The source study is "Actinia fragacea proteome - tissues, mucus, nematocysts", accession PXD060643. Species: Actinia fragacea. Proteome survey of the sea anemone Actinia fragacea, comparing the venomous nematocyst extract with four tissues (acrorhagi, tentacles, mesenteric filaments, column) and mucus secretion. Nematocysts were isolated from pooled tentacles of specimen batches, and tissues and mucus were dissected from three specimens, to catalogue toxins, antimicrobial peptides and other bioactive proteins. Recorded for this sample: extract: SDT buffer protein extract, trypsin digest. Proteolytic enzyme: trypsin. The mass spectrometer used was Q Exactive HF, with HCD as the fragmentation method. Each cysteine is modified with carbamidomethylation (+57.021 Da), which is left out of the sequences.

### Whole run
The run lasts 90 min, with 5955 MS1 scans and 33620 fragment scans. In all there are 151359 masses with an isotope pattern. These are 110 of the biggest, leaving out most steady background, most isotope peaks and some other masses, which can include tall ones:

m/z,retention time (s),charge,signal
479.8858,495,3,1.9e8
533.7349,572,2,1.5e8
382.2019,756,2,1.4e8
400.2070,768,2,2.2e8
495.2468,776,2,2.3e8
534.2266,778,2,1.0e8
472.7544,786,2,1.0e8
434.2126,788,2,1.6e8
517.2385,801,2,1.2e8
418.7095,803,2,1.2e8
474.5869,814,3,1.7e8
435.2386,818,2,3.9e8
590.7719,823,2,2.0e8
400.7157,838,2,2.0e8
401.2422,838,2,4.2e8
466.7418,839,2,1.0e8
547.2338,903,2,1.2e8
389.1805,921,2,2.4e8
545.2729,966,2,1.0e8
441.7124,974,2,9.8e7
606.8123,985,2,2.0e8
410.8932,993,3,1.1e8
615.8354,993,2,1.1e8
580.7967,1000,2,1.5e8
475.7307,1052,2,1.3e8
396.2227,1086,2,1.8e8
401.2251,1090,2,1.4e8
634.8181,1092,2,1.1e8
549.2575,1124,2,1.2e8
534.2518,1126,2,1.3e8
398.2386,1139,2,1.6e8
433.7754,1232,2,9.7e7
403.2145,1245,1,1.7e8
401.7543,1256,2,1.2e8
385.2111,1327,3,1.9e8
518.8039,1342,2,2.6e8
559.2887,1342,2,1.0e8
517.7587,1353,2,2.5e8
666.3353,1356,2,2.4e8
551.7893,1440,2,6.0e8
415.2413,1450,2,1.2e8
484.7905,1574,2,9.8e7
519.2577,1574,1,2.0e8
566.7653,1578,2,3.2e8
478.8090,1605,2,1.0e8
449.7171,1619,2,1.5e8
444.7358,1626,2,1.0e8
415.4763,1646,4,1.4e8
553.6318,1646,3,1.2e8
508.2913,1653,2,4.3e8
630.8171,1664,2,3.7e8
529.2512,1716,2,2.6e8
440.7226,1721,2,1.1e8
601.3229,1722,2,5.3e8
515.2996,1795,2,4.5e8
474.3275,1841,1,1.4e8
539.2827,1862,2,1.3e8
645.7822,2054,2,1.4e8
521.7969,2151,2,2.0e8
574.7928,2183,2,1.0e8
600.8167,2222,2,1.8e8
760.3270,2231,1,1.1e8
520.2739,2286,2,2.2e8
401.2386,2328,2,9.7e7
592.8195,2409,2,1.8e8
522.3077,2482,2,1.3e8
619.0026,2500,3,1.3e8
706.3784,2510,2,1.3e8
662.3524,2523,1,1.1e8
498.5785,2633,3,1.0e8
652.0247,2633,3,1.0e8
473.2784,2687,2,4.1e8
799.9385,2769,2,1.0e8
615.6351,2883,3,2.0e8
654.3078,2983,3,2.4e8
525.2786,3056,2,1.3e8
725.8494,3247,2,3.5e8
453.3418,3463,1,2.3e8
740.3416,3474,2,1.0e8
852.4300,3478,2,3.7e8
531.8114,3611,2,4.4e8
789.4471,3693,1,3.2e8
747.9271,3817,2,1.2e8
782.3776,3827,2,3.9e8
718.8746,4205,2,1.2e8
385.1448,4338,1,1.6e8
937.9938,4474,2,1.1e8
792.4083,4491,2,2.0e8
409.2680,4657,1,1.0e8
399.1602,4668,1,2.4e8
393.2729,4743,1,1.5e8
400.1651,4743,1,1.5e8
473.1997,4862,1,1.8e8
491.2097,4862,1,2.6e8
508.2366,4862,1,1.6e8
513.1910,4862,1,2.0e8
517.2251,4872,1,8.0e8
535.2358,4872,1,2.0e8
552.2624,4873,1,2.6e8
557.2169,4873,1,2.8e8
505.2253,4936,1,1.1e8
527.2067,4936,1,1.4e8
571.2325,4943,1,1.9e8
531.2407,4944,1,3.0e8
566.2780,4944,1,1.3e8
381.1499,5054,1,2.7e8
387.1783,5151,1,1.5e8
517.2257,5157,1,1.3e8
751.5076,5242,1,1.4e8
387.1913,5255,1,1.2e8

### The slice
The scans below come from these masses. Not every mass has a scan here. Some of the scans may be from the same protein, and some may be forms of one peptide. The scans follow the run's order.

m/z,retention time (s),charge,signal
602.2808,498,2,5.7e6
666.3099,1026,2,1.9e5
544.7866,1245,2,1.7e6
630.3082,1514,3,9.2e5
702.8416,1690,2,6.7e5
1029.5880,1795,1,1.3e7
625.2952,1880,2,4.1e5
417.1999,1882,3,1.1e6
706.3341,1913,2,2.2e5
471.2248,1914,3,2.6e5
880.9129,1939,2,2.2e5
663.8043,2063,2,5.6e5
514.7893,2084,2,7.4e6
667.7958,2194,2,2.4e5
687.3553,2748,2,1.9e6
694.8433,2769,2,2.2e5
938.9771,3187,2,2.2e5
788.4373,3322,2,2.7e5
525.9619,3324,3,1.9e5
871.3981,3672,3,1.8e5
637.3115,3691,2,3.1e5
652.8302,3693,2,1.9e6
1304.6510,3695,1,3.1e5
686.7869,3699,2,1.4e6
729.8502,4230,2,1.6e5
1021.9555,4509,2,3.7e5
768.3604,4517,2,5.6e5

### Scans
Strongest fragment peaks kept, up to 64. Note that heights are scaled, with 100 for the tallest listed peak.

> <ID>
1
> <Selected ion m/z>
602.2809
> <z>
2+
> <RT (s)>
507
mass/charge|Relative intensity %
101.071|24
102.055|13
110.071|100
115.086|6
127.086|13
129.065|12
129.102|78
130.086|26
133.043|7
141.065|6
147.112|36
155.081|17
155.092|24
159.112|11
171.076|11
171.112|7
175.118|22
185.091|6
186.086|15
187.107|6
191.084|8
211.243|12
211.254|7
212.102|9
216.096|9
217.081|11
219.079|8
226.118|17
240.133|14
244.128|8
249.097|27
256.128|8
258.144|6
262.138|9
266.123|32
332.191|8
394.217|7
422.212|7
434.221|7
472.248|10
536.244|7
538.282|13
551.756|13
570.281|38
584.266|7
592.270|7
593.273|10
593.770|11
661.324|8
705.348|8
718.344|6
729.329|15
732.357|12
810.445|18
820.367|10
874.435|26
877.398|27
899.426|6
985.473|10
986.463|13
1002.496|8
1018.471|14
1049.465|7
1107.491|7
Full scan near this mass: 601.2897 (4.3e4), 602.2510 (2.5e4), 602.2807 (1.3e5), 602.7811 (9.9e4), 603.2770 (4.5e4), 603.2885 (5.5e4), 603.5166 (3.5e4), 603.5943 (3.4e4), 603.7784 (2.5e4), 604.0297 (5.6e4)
Peaks accounted for:
immonium Q: 101.071
a2+: 171.112
y1+: 175.118
y11++: 551.756
prec-H2O++: 593.273
prec-NH3++: 593.770
y7+: 705.348
y8+: 820.367
y9+: 877.398
Top hit: TPQGDSTGSTPR
Estimated probability: 0.85
Could also be: none
Source protein: Cell division cycle 5-related protein (LOC116286309, A0A6P8H7D8, Actinia tenebrosa)

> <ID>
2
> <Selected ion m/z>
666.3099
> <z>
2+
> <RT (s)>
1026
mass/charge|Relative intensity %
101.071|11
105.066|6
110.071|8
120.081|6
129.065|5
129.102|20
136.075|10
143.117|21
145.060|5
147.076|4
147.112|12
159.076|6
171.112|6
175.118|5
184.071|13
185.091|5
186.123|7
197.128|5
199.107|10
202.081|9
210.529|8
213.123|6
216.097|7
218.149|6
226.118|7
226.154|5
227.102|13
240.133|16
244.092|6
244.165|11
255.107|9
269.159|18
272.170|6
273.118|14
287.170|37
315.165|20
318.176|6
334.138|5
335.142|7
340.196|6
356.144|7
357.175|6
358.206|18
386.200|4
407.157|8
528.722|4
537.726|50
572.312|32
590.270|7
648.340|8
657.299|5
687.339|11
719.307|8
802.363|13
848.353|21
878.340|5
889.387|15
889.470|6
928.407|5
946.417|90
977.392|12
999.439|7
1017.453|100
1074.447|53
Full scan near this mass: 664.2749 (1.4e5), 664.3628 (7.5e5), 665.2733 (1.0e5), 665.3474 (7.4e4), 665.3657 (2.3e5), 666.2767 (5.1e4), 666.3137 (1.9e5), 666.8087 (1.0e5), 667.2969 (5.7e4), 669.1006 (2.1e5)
Peaks accounted for:
immonium Q: 101.071
b2+: 145.060
b3-H2O+: 184.071
b3+: 202.081
internal AGS: 216.097
a4+: 287.170
b4+: 315.165
a5+: 358.206
b5+: 386.200
y5+: 572.312
prec-H2O++: 657.299
y6+: 687.339
y7+: 802.363
y8+: 889.387
y9-H2O+: 928.407
y9+: 946.417
b11-H2O+: 999.439
b11+: 1017.453
Top hit: GSGIAGSDDTRPQA
Estimated probability: 0.99
Could also be: none
Source protein: Heterogeneous nuclear ribonucleoprotein D-like isoform X1 (LOC116293308, A0A6P8HNI8, Actinia tenebrosa)

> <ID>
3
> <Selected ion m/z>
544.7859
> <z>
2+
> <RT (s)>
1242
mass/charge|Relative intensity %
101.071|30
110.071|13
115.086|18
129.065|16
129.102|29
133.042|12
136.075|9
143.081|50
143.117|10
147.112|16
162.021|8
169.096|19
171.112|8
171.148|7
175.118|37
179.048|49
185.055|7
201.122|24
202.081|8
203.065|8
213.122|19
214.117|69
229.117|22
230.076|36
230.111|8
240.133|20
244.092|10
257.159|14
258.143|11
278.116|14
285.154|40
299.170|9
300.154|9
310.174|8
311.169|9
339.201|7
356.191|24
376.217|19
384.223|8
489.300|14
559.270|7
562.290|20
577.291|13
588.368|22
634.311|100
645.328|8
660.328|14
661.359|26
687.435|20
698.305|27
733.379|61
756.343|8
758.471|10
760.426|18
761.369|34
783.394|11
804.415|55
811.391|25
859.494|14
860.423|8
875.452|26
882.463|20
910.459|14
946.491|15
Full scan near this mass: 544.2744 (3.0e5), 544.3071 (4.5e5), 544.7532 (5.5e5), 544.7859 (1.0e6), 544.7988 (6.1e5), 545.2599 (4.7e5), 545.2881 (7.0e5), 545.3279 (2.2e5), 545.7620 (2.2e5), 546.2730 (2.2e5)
Peaks accounted for:
a2+: 115.086
b2+: 143.081
y1+: 175.118
b3+: 214.117
internal GSL-H2O: 240.133
a4+: 257.159
internal GSL: 258.143
b4+: 285.154
internal AAVG: 299.170
b5+: 356.191
y5+: 577.291
y6+: 634.311
y7+: 733.379
y8+: 804.415
y9+: 875.452
y10+: 946.491
Top hit: AAAAAVGSLSDR
Estimated probability: 0.99
Could also be: none
Source protein: Clustered mitochondria protein homolog (LOC116288106, A0A6P8HDI2, Actinia tenebrosa)
Apparently also in the isolation window: GADSAVVITQK, charge 2, m/z 544.80; its peaks: b2+ 129.065, y1+ 147.112, b3+ 244.092, y3+ 376.217, y4+ 489.300, y5+ 588.368, y6+ 687.435, y7+ 758.471

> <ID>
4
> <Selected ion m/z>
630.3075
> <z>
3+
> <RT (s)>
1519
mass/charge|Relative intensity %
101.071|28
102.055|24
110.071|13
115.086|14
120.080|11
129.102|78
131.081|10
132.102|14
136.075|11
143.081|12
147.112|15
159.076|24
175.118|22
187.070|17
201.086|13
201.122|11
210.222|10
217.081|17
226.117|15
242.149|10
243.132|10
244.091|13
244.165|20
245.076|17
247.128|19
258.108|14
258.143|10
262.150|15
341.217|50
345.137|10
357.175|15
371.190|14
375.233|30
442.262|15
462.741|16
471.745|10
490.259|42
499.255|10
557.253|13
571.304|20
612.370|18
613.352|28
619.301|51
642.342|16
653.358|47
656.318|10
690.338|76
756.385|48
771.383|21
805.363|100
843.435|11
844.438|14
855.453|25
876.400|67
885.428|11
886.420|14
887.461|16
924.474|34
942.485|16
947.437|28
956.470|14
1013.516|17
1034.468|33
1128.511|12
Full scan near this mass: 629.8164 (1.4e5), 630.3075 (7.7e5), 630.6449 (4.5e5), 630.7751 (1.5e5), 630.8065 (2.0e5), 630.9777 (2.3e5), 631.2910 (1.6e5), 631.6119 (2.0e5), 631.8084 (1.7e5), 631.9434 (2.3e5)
Peaks accounted for:
immonium Q: 101.071
immonium E: 102.055
internal AA-CO: 115.086
internal SA-CO: 131.081
internal AA: 143.081
internal SA: 159.076
y1+: 175.118
internal AD: 187.070
internal AE: 201.086
internal IS: 201.122
internal ED-CO: 217.081
internal PQ: 226.117
internal E(+14.02)V: 243.132
internal ED: 245.076
internal AAD: 258.108
internal VSA: 258.143
y2+: 262.150
internal SAAD: 345.137
y3+: 375.233
b9-H2O++: 462.741
b9++: 471.745
y4+: 490.259
internal PQTSE(+14.02): 557.253
y5+: 619.301
internal PQTSE(+14.02)V: 656.318
y6+: 690.338
b7+: 756.385
y7+: 805.363
b8+: 855.453
y8+: 876.400
b9-H2O+: 924.474
b9+: 942.485
y9+: 947.437
b10+: 1013.516
y10+: 1034.468
Top hit: KAPQTSE(+14.02)VSAADAEDISR
Estimated probability: 0.80
Could also be: none
Source protein: Clustered mitochondria protein homolog (LOC116288106, A0A6P8HDI2, Actinia tenebrosa), if the peptide is right

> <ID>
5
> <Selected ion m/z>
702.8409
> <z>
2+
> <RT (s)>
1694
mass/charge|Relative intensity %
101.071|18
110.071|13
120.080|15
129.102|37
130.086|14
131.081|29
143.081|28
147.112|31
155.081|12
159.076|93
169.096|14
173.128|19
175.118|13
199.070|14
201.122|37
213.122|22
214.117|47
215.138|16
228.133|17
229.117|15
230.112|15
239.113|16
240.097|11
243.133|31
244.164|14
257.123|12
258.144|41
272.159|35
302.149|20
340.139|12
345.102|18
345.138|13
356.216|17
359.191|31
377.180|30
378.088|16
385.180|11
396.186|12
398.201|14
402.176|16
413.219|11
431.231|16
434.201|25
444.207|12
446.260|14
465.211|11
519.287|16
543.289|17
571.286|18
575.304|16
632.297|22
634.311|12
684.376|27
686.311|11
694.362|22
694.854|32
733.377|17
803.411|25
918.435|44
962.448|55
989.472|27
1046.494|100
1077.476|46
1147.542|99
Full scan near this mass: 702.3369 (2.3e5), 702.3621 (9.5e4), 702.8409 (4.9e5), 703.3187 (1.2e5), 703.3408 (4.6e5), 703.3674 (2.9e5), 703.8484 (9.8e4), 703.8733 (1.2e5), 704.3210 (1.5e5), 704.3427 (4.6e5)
Peaks accounted for:
y1-H2O+: 129.102
y1-NH3+: 130.086
a2+: 131.081
y1+: 147.112
b2+: 159.076
internal TGA: 230.112
b3+: 258.144
internal AVT: 272.159
internal TGAD: 345.138
b4+: 359.191
b5-H2O+: 398.201
y4+: 446.260
y5+: 575.304
y7+: 803.411
y8+: 918.435
y9+: 989.472
y10+: 1046.494
y11+: 1147.542
Top hit: SAVTGADVEEEAVK
Estimated probability: 0.99
Could also be: none
Source protein: Clustered mitochondria protein homolog (LOC116288106, A0A6P8HDI2, Actinia tenebrosa)

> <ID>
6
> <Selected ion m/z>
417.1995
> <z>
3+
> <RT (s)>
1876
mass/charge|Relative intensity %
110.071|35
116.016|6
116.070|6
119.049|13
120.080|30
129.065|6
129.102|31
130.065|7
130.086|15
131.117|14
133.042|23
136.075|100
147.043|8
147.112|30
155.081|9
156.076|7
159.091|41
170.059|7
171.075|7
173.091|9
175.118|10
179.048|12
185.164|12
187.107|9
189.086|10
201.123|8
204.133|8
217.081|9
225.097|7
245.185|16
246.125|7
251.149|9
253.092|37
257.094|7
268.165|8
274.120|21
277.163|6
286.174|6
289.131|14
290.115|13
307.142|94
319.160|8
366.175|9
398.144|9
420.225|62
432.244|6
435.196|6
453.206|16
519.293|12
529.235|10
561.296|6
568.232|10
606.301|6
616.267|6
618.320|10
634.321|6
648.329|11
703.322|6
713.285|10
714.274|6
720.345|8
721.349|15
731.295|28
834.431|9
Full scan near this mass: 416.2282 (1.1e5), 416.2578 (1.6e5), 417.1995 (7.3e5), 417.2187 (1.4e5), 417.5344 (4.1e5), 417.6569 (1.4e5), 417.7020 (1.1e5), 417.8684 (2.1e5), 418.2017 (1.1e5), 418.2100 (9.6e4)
Peaks accounted for:
immonium H: 110.071
y1-H2O+: 129.102
y1-NH3+: 130.086
immonium C(cam): 133.042
immonium Y: 136.075
y1+: 147.112
internal LS: 201.123
internal DH-CO: 225.097
internal LC-CO: 246.125
internal HL: 251.149
internal DH: 253.092
internal LC: 274.120
y2-H2O+: 289.131
y2-NH3+: 290.115
y2+: 307.142
internal DHL: 366.175
b3-H2O+: 398.144
y3+: 420.225
internal DHLS: 453.206
y4+: 519.293
b4+: 529.235
b5+: 616.267
y5+: 634.321
b6-H2O+: 713.285
y6+: 721.349
b6+: 731.295
y7+: 834.431
Top hit: YDHLSDVLCK
Estimated probability: 0.99
Could also be: none
Source protein: Radial spoke head protein 4 homolog A-like (LOC116306971, A0A6P8J0G5, Actinia tenebrosa)

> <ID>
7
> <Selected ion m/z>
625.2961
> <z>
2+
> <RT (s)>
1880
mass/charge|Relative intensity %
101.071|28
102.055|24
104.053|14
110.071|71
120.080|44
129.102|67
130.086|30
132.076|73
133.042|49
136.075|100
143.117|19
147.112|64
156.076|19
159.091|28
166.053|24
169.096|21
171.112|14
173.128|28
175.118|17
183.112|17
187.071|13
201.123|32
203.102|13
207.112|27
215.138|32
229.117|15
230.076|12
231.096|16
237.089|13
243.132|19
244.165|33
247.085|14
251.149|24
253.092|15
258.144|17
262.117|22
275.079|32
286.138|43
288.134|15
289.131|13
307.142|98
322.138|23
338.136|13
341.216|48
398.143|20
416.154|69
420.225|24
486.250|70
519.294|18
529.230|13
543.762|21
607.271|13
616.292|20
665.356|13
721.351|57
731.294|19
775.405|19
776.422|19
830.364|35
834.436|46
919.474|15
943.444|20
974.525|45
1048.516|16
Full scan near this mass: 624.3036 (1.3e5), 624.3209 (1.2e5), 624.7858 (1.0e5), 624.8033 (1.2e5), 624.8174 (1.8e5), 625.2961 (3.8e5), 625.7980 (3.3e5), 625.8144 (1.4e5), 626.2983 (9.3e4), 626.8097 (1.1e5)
Same neutral mass as scan 6, at another charge and at about the same time. Shared peaks include that scan's b6+, y1+, y2+, y3+, y4+, y6+ and y7+.
Peaks accounted for:
immonium H: 110.071
y1-H2O+: 129.102
y1-NH3+: 130.086
immonium C(cam): 133.042
immonium Y: 136.075
y1+: 147.112
internal LS-CO: 173.128
internal LS-H2O: 183.112
internal LS: 201.123
internal HL: 251.149
internal DH: 253.092
y2-H2O+: 289.131
y2+: 307.142
b3-H2O+: 398.143
b3+: 416.154
y3+: 420.225
y8++: 486.250
y4+: 519.294
y9++: 543.762
prec-H2O++: 616.292
y6+: 721.351
b6+: 731.294
b7+: 830.364
y7+: 834.436
b8+: 943.444
Top hit: YDHLSDVLCK
Estimated probability: 0.99
Could also be: none
Source protein: Radial spoke head protein 4 homolog A-like (LOC116306971, A0A6P8J0G5, Actinia tenebrosa)

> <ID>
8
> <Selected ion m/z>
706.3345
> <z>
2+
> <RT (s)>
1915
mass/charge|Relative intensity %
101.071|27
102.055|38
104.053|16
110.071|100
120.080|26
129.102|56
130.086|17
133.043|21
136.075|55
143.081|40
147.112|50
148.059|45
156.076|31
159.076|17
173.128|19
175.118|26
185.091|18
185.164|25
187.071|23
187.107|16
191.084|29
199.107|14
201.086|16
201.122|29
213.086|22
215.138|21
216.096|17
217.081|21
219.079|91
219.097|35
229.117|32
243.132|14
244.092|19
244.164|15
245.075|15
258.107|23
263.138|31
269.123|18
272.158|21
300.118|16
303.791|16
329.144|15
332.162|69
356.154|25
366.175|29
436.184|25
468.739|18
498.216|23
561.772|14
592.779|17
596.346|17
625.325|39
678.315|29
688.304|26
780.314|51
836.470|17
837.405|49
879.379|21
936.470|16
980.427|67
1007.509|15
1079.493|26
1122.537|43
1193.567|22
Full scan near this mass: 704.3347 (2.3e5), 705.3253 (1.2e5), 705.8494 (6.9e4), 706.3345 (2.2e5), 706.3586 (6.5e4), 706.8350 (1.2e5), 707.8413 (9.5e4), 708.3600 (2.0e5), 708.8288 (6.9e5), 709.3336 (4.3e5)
Peaks accounted for:
immonium Q: 101.071
immonium E: 102.055
immonium M: 104.053
y1-H2O+: 129.102
y1-NH3+: 130.086
immonium C(cam): 133.043
y1+: 147.112
a2+: 191.084
b2+: 219.079
b3+: 332.162
y3+: 436.184
y6+: 780.314
y7+: 879.379
y8+: 980.427
y9+: 1079.493
Top hit: SMLVTVSEQCEK as its M+1 isotope
Estimated probability: 0.99
Could also be: none
Source protein: Translin-associated factor X-interacting protein 1-like (LOC116297821, A0A6P8I067, Actinia tenebrosa)

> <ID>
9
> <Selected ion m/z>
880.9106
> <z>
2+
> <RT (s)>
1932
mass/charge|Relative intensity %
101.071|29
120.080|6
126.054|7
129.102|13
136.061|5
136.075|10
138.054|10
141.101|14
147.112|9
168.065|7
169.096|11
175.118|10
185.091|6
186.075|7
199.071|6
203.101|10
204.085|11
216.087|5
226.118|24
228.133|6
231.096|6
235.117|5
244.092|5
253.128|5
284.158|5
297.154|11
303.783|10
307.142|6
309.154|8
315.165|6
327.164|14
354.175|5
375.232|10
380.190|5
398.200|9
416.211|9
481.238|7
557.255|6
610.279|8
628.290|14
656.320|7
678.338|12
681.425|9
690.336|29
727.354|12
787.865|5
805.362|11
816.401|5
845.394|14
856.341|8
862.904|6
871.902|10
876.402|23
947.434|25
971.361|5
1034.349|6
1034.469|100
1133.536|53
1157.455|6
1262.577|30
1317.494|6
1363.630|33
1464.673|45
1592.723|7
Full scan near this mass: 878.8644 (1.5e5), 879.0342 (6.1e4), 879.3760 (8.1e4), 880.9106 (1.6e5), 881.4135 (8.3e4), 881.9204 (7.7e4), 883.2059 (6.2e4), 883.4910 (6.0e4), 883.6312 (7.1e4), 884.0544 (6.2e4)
Peaks accounted for: no ion series assigned
Top hit: no peptide assigned

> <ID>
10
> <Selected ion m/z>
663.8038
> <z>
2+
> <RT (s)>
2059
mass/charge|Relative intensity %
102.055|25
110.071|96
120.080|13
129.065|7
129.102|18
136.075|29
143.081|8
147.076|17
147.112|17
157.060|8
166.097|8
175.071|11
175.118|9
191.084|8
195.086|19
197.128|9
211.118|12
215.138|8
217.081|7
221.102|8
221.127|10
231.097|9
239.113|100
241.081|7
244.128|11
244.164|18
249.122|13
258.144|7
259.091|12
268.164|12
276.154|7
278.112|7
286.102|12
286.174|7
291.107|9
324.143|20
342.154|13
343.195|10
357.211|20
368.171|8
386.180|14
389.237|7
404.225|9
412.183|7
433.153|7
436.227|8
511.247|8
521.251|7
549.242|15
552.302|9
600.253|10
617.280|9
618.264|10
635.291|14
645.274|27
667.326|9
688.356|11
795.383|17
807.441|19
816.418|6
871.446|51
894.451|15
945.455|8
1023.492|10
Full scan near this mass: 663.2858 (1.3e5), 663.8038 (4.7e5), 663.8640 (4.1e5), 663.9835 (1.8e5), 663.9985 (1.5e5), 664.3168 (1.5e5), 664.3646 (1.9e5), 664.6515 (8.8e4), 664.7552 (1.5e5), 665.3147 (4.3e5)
Peaks accounted for:
immonium E: 102.055
y1-H2O+: 129.102
immonium Y: 136.075
a2+: 147.076
y1+: 147.112
b2-H2O+: 157.060
b2+: 175.071
y2-H2O+: 258.144
y2+: 276.154
b3-H2O+: 286.102
y3+: 389.237
b4+: 433.153
y4+: 552.302
y5+: 667.326
y6+: 795.383
y7+: 894.451
y8+: 1023.492
Top hit: SSEEVQDYLEK
Estimated probability: 0.99
Could also be: none
Source protein: Prefoldin subunit 4 (LOC116289856, A0A6P8HBZ4, Actinia tenebrosa)

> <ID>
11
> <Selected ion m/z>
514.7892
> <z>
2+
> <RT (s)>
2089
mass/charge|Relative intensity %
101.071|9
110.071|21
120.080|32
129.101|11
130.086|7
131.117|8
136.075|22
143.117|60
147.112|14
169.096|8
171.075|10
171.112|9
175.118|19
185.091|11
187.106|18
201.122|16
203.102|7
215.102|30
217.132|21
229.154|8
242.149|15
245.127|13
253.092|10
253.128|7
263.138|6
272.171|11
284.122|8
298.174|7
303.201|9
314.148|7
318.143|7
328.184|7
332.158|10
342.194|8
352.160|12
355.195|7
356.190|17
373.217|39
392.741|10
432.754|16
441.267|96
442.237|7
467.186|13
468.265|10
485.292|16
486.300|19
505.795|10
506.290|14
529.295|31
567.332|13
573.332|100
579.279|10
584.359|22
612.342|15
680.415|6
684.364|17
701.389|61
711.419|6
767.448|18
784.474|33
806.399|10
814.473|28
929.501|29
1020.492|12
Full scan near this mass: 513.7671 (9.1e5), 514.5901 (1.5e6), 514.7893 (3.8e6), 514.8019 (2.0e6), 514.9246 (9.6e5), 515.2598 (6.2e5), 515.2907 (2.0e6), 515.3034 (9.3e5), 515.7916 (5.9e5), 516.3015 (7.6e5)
Peaks accounted for:
immonium Q: 101.071
y1+: 175.118
a2+: 187.106
b2+: 215.102
internal SLP: 298.174
b3+: 328.184
y6-H2O++: 342.194
y3-NH3+: 356.190
y3+: 373.217
y4+: 486.300
y5+: 573.332
y6-NH3+: 684.364
y6+: 701.389
y7+: 814.473
y8+: 929.501
Top hit: VDLQSLPTR
Estimated probability: 0.99
Could also be: none
Source protein: Protein dpy-30 homolog (LOC116301309, A0A6P8II37, Actinia tenebrosa)

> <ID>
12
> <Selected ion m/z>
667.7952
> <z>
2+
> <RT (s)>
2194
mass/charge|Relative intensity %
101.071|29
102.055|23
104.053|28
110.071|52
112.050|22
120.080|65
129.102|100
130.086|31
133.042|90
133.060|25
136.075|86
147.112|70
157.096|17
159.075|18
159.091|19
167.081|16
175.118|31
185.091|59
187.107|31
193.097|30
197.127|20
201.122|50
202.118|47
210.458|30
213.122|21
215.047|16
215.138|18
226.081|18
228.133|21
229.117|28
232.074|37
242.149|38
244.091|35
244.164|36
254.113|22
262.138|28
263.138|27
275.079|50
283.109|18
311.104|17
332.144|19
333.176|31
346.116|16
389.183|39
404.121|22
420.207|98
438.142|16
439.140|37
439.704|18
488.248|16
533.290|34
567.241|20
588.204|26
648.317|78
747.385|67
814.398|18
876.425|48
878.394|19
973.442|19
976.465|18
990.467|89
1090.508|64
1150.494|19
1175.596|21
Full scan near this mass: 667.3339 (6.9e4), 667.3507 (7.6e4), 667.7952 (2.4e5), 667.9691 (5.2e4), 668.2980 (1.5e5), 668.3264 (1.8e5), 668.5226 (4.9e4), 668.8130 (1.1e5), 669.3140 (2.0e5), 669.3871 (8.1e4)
Peaks accounted for:
immonium E: 102.055
y1-H2O+: 129.102
y1-NH3+: 130.086
immonium C(cam): 133.042
y1+: 147.112
a2+: 157.096
b2-H2O+: 167.081
b2+: 185.091
y2+: 262.138
y3+: 333.176
internal ACN: 346.116
internal CNE: 404.121
y4+: 420.207
y5+: 533.290
y10-NH3++: 567.241
b5+: 588.204
y6+: 648.317
y7+: 747.385
y8+: 876.425
y9-NH3+: 973.442
y9+: 990.467
y10+: 1150.494
Top hit: (+42.01)-AACNEVDISADK
Estimated probability: 0.99
Could also be: none
Source protein: Polyamine-modulated factor 1-like isoform X1 (LOC116307933, A0A6P8J3A2, Actinia tenebrosa)

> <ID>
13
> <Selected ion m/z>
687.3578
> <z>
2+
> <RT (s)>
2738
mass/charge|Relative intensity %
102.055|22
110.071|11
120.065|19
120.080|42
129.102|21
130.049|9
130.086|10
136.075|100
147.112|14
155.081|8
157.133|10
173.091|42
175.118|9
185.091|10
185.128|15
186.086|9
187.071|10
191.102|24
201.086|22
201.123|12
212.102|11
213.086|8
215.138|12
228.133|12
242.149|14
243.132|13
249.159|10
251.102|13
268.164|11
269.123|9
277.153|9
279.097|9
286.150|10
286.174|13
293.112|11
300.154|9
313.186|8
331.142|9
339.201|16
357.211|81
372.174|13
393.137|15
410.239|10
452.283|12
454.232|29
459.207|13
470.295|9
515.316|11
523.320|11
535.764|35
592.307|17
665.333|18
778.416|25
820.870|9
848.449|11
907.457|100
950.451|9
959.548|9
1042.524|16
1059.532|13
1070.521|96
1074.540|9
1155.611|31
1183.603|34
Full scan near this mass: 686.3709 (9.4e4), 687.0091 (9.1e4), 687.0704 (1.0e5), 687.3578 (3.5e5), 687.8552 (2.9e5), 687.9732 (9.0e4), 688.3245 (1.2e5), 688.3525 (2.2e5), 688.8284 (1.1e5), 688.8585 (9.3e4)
Peaks accounted for:
a1+: 102.055
y1+: 120.065
immonium Y: 136.075
internal AI-CO: 157.133
y2-H2O+: 173.091
internal AI: 185.128
internal NA: 186.086
y2+: 191.102
internal PN: 212.102
internal IE-CO: 215.138
internal IE: 243.132
internal YL-CO: 249.159
b2-NH3+: 269.123
internal YL: 277.153
b2+: 286.150
y3-H2O+: 286.174
internal EY: 293.112
b8++: 454.232
b9++: 535.764
b10++: 592.307
b6+: 665.333
b7+: 778.416
b8+: 907.457
a9+: 1042.524
b9+: 1070.521
a10+: 1155.611
b10+: 1183.603
Top hit: ERPPNAIEYLAT
Estimated probability: 0.99
Could also be: none
Source protein: Protein dpy-30 homolog (LOC116301309, A0A6P8II37, Actinia tenebrosa)

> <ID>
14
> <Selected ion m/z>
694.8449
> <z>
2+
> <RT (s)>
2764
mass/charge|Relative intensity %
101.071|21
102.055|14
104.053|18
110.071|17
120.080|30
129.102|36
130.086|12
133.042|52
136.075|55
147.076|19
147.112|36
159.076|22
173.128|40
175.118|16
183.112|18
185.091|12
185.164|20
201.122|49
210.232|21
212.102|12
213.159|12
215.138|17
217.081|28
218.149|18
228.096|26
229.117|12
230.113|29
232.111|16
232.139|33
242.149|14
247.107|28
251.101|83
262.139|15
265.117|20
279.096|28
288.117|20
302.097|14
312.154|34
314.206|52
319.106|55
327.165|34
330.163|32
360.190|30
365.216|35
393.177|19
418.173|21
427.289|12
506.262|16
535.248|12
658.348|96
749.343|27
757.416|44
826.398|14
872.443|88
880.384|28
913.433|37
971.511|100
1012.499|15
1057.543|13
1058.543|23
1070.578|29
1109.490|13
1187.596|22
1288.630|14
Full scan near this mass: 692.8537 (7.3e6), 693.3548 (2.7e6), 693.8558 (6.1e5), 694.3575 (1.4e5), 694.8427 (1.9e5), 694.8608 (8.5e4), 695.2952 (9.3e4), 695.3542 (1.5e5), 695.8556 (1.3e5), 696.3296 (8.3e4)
Peaks accounted for:
immonium C(cam): 133.042
b2+: 159.076
y1+: 175.118
y2+: 232.139
internal DVP: 312.154
b3+: 319.106
internal TLD: 330.163
b4+: 418.173
y6+: 658.348
y7+: 757.416
y8+: 872.443
y9+: 971.511
y10+: 1070.578
Top hit: TGCVVDVPTLDGR
Estimated probability: 0.99
Could also be: none
Source protein: DnaJ homolog subfamily B member 13 (LOC116304531, A0A6P8IVH7, Actinia tenebrosa)

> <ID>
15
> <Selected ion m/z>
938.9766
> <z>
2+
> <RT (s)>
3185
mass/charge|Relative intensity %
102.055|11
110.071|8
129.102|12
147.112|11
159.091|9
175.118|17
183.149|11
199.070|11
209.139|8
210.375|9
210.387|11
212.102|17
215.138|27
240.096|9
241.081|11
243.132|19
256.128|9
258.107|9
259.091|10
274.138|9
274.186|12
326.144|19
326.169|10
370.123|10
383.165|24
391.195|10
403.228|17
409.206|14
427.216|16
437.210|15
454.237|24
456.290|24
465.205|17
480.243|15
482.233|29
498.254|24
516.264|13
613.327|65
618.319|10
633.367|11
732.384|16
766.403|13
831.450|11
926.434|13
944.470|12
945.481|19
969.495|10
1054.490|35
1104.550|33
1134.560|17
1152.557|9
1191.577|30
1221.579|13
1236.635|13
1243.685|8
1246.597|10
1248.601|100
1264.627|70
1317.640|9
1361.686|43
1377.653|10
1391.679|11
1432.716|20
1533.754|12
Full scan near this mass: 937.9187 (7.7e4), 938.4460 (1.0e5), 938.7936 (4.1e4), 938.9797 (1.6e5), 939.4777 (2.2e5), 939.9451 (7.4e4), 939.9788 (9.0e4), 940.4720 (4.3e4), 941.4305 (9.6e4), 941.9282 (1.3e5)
Peaks accounted for:
a1+: 102.055
y1+: 175.118
a2+: 215.138
b2+: 243.132
internal TTA-H2O: 256.128
internal TTA: 274.138
y2+: 274.186
b3-H2O+: 326.169
y3+: 403.228
b4-H2O+: 427.216
b5-H2O+: 498.254
b5+: 516.264
y5-H2O+: 613.327
y6+: 732.384
y7+: 831.450
y10+: 1104.550
y11+: 1191.577
b13+: 1246.597
y12+: 1248.601
y13+: 1361.686
y14+: 1432.716
y15+: 1533.754
Top hit: EITTALGSGSEVTLDEVR
Estimated probability: 0.99
Could also be: none
Source protein: Translin-associated factor X-interacting protein 1-like (LOC116297821, A0A6P8I067, Actinia tenebrosa)

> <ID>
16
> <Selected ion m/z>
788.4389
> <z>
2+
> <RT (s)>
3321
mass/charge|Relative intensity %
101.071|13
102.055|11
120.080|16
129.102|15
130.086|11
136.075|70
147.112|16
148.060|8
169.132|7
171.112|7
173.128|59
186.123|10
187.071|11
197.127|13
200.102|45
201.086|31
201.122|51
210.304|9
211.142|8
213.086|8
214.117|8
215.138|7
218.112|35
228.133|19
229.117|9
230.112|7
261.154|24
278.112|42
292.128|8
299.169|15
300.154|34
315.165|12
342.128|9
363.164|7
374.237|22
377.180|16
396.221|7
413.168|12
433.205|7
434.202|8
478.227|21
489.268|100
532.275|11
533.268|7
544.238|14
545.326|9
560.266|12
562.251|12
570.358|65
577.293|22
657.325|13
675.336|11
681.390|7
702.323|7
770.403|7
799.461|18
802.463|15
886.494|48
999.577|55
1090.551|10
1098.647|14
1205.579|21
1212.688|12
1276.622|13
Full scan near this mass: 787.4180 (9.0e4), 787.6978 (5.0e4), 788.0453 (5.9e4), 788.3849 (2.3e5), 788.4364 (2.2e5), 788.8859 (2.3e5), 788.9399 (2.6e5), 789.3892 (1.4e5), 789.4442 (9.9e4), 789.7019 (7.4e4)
Peaks accounted for:
immonium Q: 101.071
y1-H2O+: 129.102
y1-NH3+: 130.086
immonium Y: 136.075
y1+: 147.112
internal PV-CO: 169.132
a2+: 173.128
internal NV-CO: 186.123
internal PV: 197.127
b2+: 201.122
internal NV: 214.117
internal LN: 228.133
internal TQ: 230.112
y2+: 261.154
internal YN: 278.112
y3+: 374.237
internal YNV: 377.180
b4+: 478.227
b5-NH3+: 560.266
y5+: 570.358
b5+: 577.293
y6-NH3+: 681.390
y7+: 799.461
y8+: 886.494
y9+: 999.577
y10+: 1098.647
y11+: 1212.688
Top hit: SLYNVLSTQPVLNK
Estimated probability: 0.99
Could also be: none
Source protein: Acid ceramidase (LOC116286612, A0A6P8H9A2, Actinia tenebrosa)

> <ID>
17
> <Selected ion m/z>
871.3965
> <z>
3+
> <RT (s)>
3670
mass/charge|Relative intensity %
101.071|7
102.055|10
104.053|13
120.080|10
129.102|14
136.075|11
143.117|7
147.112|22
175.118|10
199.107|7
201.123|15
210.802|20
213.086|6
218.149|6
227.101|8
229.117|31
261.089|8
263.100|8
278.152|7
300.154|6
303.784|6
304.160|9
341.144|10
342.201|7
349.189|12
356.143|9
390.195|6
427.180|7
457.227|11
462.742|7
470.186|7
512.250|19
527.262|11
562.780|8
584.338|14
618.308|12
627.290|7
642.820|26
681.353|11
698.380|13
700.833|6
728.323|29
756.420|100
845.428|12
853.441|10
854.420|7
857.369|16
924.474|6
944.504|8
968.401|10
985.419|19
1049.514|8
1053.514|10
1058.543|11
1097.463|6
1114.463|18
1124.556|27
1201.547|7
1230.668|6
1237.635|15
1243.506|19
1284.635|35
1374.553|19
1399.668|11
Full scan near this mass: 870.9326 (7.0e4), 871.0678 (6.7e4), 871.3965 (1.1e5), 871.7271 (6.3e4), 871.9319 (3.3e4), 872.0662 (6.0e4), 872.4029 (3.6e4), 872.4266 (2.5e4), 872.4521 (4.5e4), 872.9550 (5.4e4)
Peaks accounted for:
immonium Q: 101.071
immonium E: 102.055
immonium M: 104.053
y1-H2O+: 129.102
immonium Y: 136.075
y1+: 147.112
b2-NH3+: 227.101
internal ME: 261.089
y2+: 278.152
internal NPE: 341.144
y3+: 349.189
internal PEE: 356.143
internal PEEA: 427.180
b8++: 462.742
internal NPEE: 470.186
y4+: 512.250
b9++: 527.262
b10++: 562.780
b5+: 584.338
b6-NH3+: 681.353
b6+: 698.380
y6+: 728.323
y7+: 857.369
b8+: 924.474
y8-NH3+: 968.401
y8+: 985.419
b9+: 1053.514
y9+: 1114.463
b10+: 1124.556
b11+: 1237.635
y10+: 1243.506
y11+: 1374.553
Top hit: DKLNINPEEALMEEQESEYAMK as its M+1 isotope
Estimated probability: 0.99
Could also be: none
Source protein: Cell division cycle 5-related protein (LOC116286309, A0A6P8H7D8, Actinia tenebrosa)

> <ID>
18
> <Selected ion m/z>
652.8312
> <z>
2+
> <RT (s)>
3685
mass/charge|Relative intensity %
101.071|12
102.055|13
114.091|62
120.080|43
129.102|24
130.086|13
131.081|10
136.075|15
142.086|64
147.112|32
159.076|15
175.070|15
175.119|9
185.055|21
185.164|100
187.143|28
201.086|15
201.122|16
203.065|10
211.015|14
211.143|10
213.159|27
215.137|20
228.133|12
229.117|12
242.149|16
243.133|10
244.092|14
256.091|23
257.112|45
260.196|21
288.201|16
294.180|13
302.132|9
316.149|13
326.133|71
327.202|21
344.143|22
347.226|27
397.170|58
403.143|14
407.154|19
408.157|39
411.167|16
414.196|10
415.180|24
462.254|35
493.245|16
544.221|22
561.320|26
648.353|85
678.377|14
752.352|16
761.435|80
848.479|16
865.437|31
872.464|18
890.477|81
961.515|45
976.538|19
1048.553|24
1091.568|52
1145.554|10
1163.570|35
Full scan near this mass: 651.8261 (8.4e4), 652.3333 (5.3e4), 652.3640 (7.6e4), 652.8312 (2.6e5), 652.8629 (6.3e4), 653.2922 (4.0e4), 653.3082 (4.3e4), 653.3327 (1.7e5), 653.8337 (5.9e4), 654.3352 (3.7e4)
Peaks accounted for:
immonium E: 102.055
a1+: 114.091
y1-H2O+: 129.102
y1-NH3+: 130.086
internal SA-CO: 131.081
b1+: 142.086
y1+: 147.112
internal SA: 159.076
internal DS-CO: 175.070
internal DS-H2O: 185.055
internal AE: 201.086
internal LS: 201.122
internal DS: 203.065
internal EL-CO: 215.137
a2+: 229.117
internal EL: 243.133
b2+: 257.112
y2+: 260.196
internal SVD: 302.132
a3+: 316.149
b3-H2O+: 326.133
b3+: 344.143
y3+: 347.226
b4-H2O+: 397.170
internal DSAE: 403.143
b4+: 415.180
y4+: 462.254
b5+: 544.221
y5+: 561.320
y6+: 648.353
y7+: 761.435
y8-H2O+: 872.464
y8+: 890.477
y9+: 961.515
y10+: 1048.553
y11-H2O+: 1145.554
y11+: 1163.570
Top hit: (+42.01)-VDSAELSVDSLK
Estimated probability: 0.99
Could also be: none
Source protein: Upstream activation factor subunit spp27-like (LOC116303548, A0A6P8IQ06, Actinia tenebrosa)

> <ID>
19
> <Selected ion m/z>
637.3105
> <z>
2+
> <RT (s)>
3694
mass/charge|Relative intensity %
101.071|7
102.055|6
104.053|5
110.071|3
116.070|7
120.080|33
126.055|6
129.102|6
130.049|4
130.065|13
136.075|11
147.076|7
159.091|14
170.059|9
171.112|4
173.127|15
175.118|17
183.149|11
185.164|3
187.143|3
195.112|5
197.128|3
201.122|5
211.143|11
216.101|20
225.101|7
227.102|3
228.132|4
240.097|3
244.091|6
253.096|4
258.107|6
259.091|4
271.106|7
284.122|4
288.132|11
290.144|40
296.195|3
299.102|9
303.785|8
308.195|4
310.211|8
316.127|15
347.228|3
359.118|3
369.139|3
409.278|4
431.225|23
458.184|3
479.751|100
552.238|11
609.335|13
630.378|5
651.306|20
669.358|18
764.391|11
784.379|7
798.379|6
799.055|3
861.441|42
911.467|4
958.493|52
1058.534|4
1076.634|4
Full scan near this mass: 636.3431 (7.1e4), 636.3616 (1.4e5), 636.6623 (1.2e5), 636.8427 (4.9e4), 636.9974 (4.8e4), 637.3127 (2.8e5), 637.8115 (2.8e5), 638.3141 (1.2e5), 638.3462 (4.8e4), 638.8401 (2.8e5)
Peaks accounted for:
immonium E: 102.055
immonium F: 120.080
immonium W: 159.091
y1+: 175.118
internal PL-CO: 183.149
internal PP: 195.112
internal PL: 211.143
internal EP: 227.102
a2+: 288.132
y2+: 290.144
internal PPL: 308.195
internal PLV: 310.211
b2+: 316.127
y7++: 431.225
y8++: 479.751
y4+: 552.238
y5+: 651.306
internal PPLVFD: 669.358
y6+: 764.391
y7+: 861.441
y8+: 958.493
Top hit: WEPPLVFDDR
Estimated probability: 0.99
Could also be: none
Source protein: Acid ceramidase (LOC116286612, A0A6P8H9A2, Actinia tenebrosa)

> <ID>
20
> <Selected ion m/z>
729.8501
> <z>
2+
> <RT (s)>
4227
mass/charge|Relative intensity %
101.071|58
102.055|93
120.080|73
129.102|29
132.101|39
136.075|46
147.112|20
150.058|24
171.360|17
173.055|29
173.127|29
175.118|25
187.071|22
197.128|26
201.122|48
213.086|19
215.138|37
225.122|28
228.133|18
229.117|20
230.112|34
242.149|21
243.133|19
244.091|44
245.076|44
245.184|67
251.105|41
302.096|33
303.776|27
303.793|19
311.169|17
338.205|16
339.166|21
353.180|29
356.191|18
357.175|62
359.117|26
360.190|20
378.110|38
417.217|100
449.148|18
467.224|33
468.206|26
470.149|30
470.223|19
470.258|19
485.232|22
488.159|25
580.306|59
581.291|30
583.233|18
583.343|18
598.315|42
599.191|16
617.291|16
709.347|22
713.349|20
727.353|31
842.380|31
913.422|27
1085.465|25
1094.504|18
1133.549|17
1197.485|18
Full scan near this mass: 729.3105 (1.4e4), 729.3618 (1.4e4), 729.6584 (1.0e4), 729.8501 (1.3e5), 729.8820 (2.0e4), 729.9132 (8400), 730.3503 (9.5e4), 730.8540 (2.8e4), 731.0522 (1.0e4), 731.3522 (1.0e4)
Peaks accounted for:
immonium Q: 101.071
a1+: 102.055
y1+: 132.101
a2+: 215.138
b2-H2O+: 225.122
b2+: 243.133
internal DAG: 244.091
y2+: 245.184
internal GDE: 302.096
internal NLE-H2O: 339.166
b3-H2O+: 353.180
internal LQN: 356.191
internal NLE: 357.175
internal DAGD: 359.117
b4-H2O+: 467.224
b4-NH3+: 468.206
b4+: 485.232
b5-H2O+: 580.306
b5-NH3+: 581.291
b5+: 598.315
b6-H2O+: 709.347
b6+: 727.353
b7+: 842.380
b8+: 913.422
b10+: 1085.465
b11-NH3+: 1197.485
Top hit: ELQNLEDAGDELL
Estimated probability: 0.99
Could also be: none
Source protein: Prefoldin subunit 4 (LOC116289856, A0A6P8HBZ4, Actinia tenebrosa)

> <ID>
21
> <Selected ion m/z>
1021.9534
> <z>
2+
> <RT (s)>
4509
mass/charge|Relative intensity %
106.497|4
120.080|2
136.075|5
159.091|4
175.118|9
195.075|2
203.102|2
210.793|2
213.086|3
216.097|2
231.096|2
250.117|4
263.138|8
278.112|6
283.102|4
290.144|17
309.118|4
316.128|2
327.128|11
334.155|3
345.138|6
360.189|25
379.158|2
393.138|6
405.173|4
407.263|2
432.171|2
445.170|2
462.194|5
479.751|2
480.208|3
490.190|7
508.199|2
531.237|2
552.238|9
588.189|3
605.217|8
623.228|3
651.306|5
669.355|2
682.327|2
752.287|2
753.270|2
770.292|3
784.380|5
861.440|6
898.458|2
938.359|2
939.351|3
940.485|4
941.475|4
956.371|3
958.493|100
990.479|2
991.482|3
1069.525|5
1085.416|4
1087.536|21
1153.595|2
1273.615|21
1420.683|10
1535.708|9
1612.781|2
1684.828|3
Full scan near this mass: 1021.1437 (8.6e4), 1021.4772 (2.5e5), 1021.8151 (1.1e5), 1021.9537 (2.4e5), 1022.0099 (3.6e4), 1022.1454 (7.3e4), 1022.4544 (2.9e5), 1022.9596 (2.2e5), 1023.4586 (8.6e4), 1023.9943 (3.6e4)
Against scan 19, the neutral mass is about 769.29 Da heavier. Shared peaks include scan 19's y1+, y2+, y4+, y5+, y7+, y8+ and y8++. Shifted by that mass: scan 19's b2+ to 1085.416 (b8+ here).
Peaks accounted for:
immonium F: 120.080
immonium Y: 136.075
immonium W: 159.091
y1+: 175.118
a2+: 203.102
b2-H2O+: 213.086
internal TN: 216.097
b2+: 231.096
internal NY-CO: 250.117
internal NY: 278.112
y2+: 290.144
internal WE: 316.128
b3-H2O+: 327.128
internal FW: 334.155
b3+: 345.138
internal TNY: 379.158
internal NYD: 393.138
y3+: 405.173
internal PPLV: 407.263
y8++: 479.751
a4+: 480.208
b4-H2O+: 490.190
b4+: 508.199
y4+: 552.238
b5-H2O+: 605.217
b5+: 623.228
y5+: 651.306
internal PPLVFD: 669.355
b6-H2O+: 752.287
b6-NH3+: 753.270
b6+: 770.292
y7+: 861.440
b7-H2O+: 938.359
b7-NH3+: 939.351
y8-H2O+: 940.485
y8-NH3+: 941.475
b7+: 956.371
y8+: 958.493
y9-H2O+: 1069.525
b8+: 1085.416
y9+: 1087.536
y10+: 1273.615
y11+: 1420.683
y12+: 1535.708
Top hit: ETNYDFWEPPLVFDDR
Estimated probability: 0.99
Could also be: none
Source protein: Acid ceramidase (LOC116286612, A0A6P8H9A2, Actinia tenebrosa)

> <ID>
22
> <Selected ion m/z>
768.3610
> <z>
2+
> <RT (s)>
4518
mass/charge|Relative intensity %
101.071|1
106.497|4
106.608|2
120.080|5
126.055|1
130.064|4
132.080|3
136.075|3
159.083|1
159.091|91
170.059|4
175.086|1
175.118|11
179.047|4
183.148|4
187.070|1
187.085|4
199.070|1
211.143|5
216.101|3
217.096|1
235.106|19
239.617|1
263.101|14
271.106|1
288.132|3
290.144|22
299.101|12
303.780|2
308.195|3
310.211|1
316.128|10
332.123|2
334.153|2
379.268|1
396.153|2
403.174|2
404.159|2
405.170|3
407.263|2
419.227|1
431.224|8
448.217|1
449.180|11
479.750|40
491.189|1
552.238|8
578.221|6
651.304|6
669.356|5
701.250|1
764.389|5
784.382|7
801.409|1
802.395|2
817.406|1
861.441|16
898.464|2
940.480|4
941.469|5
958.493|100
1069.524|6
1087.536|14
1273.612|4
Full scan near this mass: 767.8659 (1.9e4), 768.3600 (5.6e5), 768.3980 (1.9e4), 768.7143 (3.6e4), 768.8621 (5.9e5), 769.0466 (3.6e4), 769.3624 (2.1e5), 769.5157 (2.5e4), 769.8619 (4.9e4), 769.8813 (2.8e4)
Compared with scan 19, this peptide measures about 262.10 Da heavier. Shared peaks include that scan's y2+, y4+, y5+, y6+, y7+, y7++, y8+ and y8++. Shifted by that mass: that scan's b2+ to 578.221 (b4+ here).
Peaks accounted for:
immonium F: 120.080
immonium W: 159.091
y1+: 175.118
internal PL-CO: 183.148
internal PL: 211.143
a2+: 235.106
b2+: 263.101
internal WE-CO: 288.132
y2+: 290.144
internal PPL: 308.195
internal PLV: 310.211
internal WE: 316.128
internal FW: 334.153
y3+: 405.170
internal PPLV: 407.263
y7++: 431.224
b3+: 449.180
y8++: 479.750
y4+: 552.238
b4+: 578.221
y5+: 651.304
internal PPLVFD: 669.356
y6+: 764.389
y7+: 861.441
y8-H2O+: 940.480
y8-NH3+: 941.469
y8+: 958.493
y9-H2O+: 1069.524
y9+: 1087.536
y10+: 1273.612
Top hit: DFWEPPLVFDDR
Estimated probability: 0.99
Could also be: none
Source protein: Acid ceramidase (LOC116286612, A0A6P8H9A2, Actinia tenebrosa)

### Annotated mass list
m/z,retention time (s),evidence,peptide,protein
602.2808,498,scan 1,TPQGDSTGSTPR,Cell division cycle 5-related protein (A0A6P8H7D8)
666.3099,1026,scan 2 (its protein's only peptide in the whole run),GSGIAGSDDTRPQA,Heterogeneous nuclear ribonucleoprotein D-like isoform X1 (A0A6P8HNI8) (rests on one peptide)
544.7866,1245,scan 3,AAAAAVGSLSDR,Clustered mitochondria protein homolog (A0A6P8HDI2)
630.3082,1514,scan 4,KAPQTSE(+14.02)VSAADAEDISR (uncertain),"Clustered mitochondria protein homolog (A0A6P8HDI2), if the peptide is right"
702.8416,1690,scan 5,SAVTGADVEEEAVK,Clustered mitochondria protein homolog (A0A6P8HDI2)
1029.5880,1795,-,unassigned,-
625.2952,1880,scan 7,YDHLSDVLCK,Radial spoke head protein 4 homolog A-like (A0A6P8J0G5)
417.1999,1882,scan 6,YDHLSDVLCK,Radial spoke head protein 4 homolog A-like (A0A6P8J0G5)
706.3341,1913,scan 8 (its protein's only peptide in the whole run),SMLVTVSEQCEK as its M+1 isotope,Translin-associated factor X-interacting protein 1-like (A0A6P8I067) (rests on one peptide)
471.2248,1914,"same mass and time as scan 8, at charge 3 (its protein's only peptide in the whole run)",SMLVTVSEQCEK as its M+1 isotope,Translin-associated factor X-interacting protein 1-like (A0A6P8I067) (rests on one peptide)
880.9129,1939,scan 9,unassigned,-
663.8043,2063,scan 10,SSEEVQDYLEK,Prefoldin subunit 4 (A0A6P8HBZ4)
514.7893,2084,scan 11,VDLQSLPTR,Protein dpy-30 homolog (A0A6P8II37)
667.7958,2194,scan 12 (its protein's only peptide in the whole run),(+42.01)-AACNEVDISADK,Polyamine-modulated factor 1-like isoform X1 (A0A6P8J3A2) (rests on one peptide)
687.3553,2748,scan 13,ERPPNAIEYLAT,Protein dpy-30 homolog (A0A6P8II37)
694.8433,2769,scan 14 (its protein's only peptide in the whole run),TGCVVDVPTLDGR,DnaJ homolog subfamily B member 13 (A0A6P8IVH7) (rests on one peptide)
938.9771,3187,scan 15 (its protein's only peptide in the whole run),EITTALGSGSEVTLDEVR,Translin-associated factor X-interacting protein 1-like (A0A6P8I067) (rests on one peptide)
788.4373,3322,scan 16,SLYNVLSTQPVLNK,Acid ceramidase (A0A6P8H9A2)
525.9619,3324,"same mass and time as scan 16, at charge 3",SLYNVLSTQPVLNK,Acid ceramidase (A0A6P8H9A2)
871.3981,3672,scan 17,DKLNINPEEALMEEQESEYAMK as its M+1 isotope,Cell division cycle 5-related protein (A0A6P8H7D8)
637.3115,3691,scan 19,WEPPLVFDDR,Acid ceramidase (A0A6P8H9A2)
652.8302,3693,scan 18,(+42.01)-VDSAELSVDSLK,Upstream activation factor subunit spp27-like (A0A6P8IQ06)
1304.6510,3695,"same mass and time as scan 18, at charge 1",(+42.01)-VDSAELSVDSLK,Upstream activation factor subunit spp27-like (A0A6P8IQ06)
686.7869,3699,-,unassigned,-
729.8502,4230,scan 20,ELQNLEDAGDELL,Prefoldin subunit 4 (A0A6P8HBZ4)
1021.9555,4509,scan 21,ETNYDFWEPPLVFDDR,Acid ceramidase (A0A6P8H9A2)
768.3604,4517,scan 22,DFWEPPLVFDDR,Acid ceramidase (A0A6P8H9A2)

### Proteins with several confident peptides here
- Scans 1 and 17: 2 peptides of Cell division cycle 5-related protein (LOC116286309, A0A6P8H7D8, Actinia tenebrosa). These scans cover residues 414-425 and 445-466 of its 807 residues.
- Scans 3 and 5: 2 peptides of Clustered mitochondria protein homolog (LOC116288106, A0A6P8HDI2, Actinia tenebrosa). These scans cover residues 187-200 and 740-751 of its 1310 residues. Scan 4 may belong here too.
- Scans 8 and 15: 2 peptides of Translin-associated factor X-interacting protein 1-like (LOC116297821, A0A6P8I067, Actinia tenebrosa). These scans cover residues 173-184 and 637-654 of its 711 residues.
- Scans 10 and 20: 2 peptides of Prefoldin subunit 4 (LOC116289856, A0A6P8HBZ4, Actinia tenebrosa). These scans cover residues 48-60 and 81-91 of its 136 residues.
- Scans 11 and 13: 2 peptides of Protein dpy-30 homolog (LOC116301309, A0A6P8II37, Actinia tenebrosa). These scans cover residues 61-69 and 90-101 of its 115 residues.
- Scans 16, 19, 21 and 22: 4 peptides of Acid ceramidase (LOC116286612, A0A6P8H9A2, Actinia tenebrosa). These scans cover residues 312-327 and 347-360 of its 389 residues.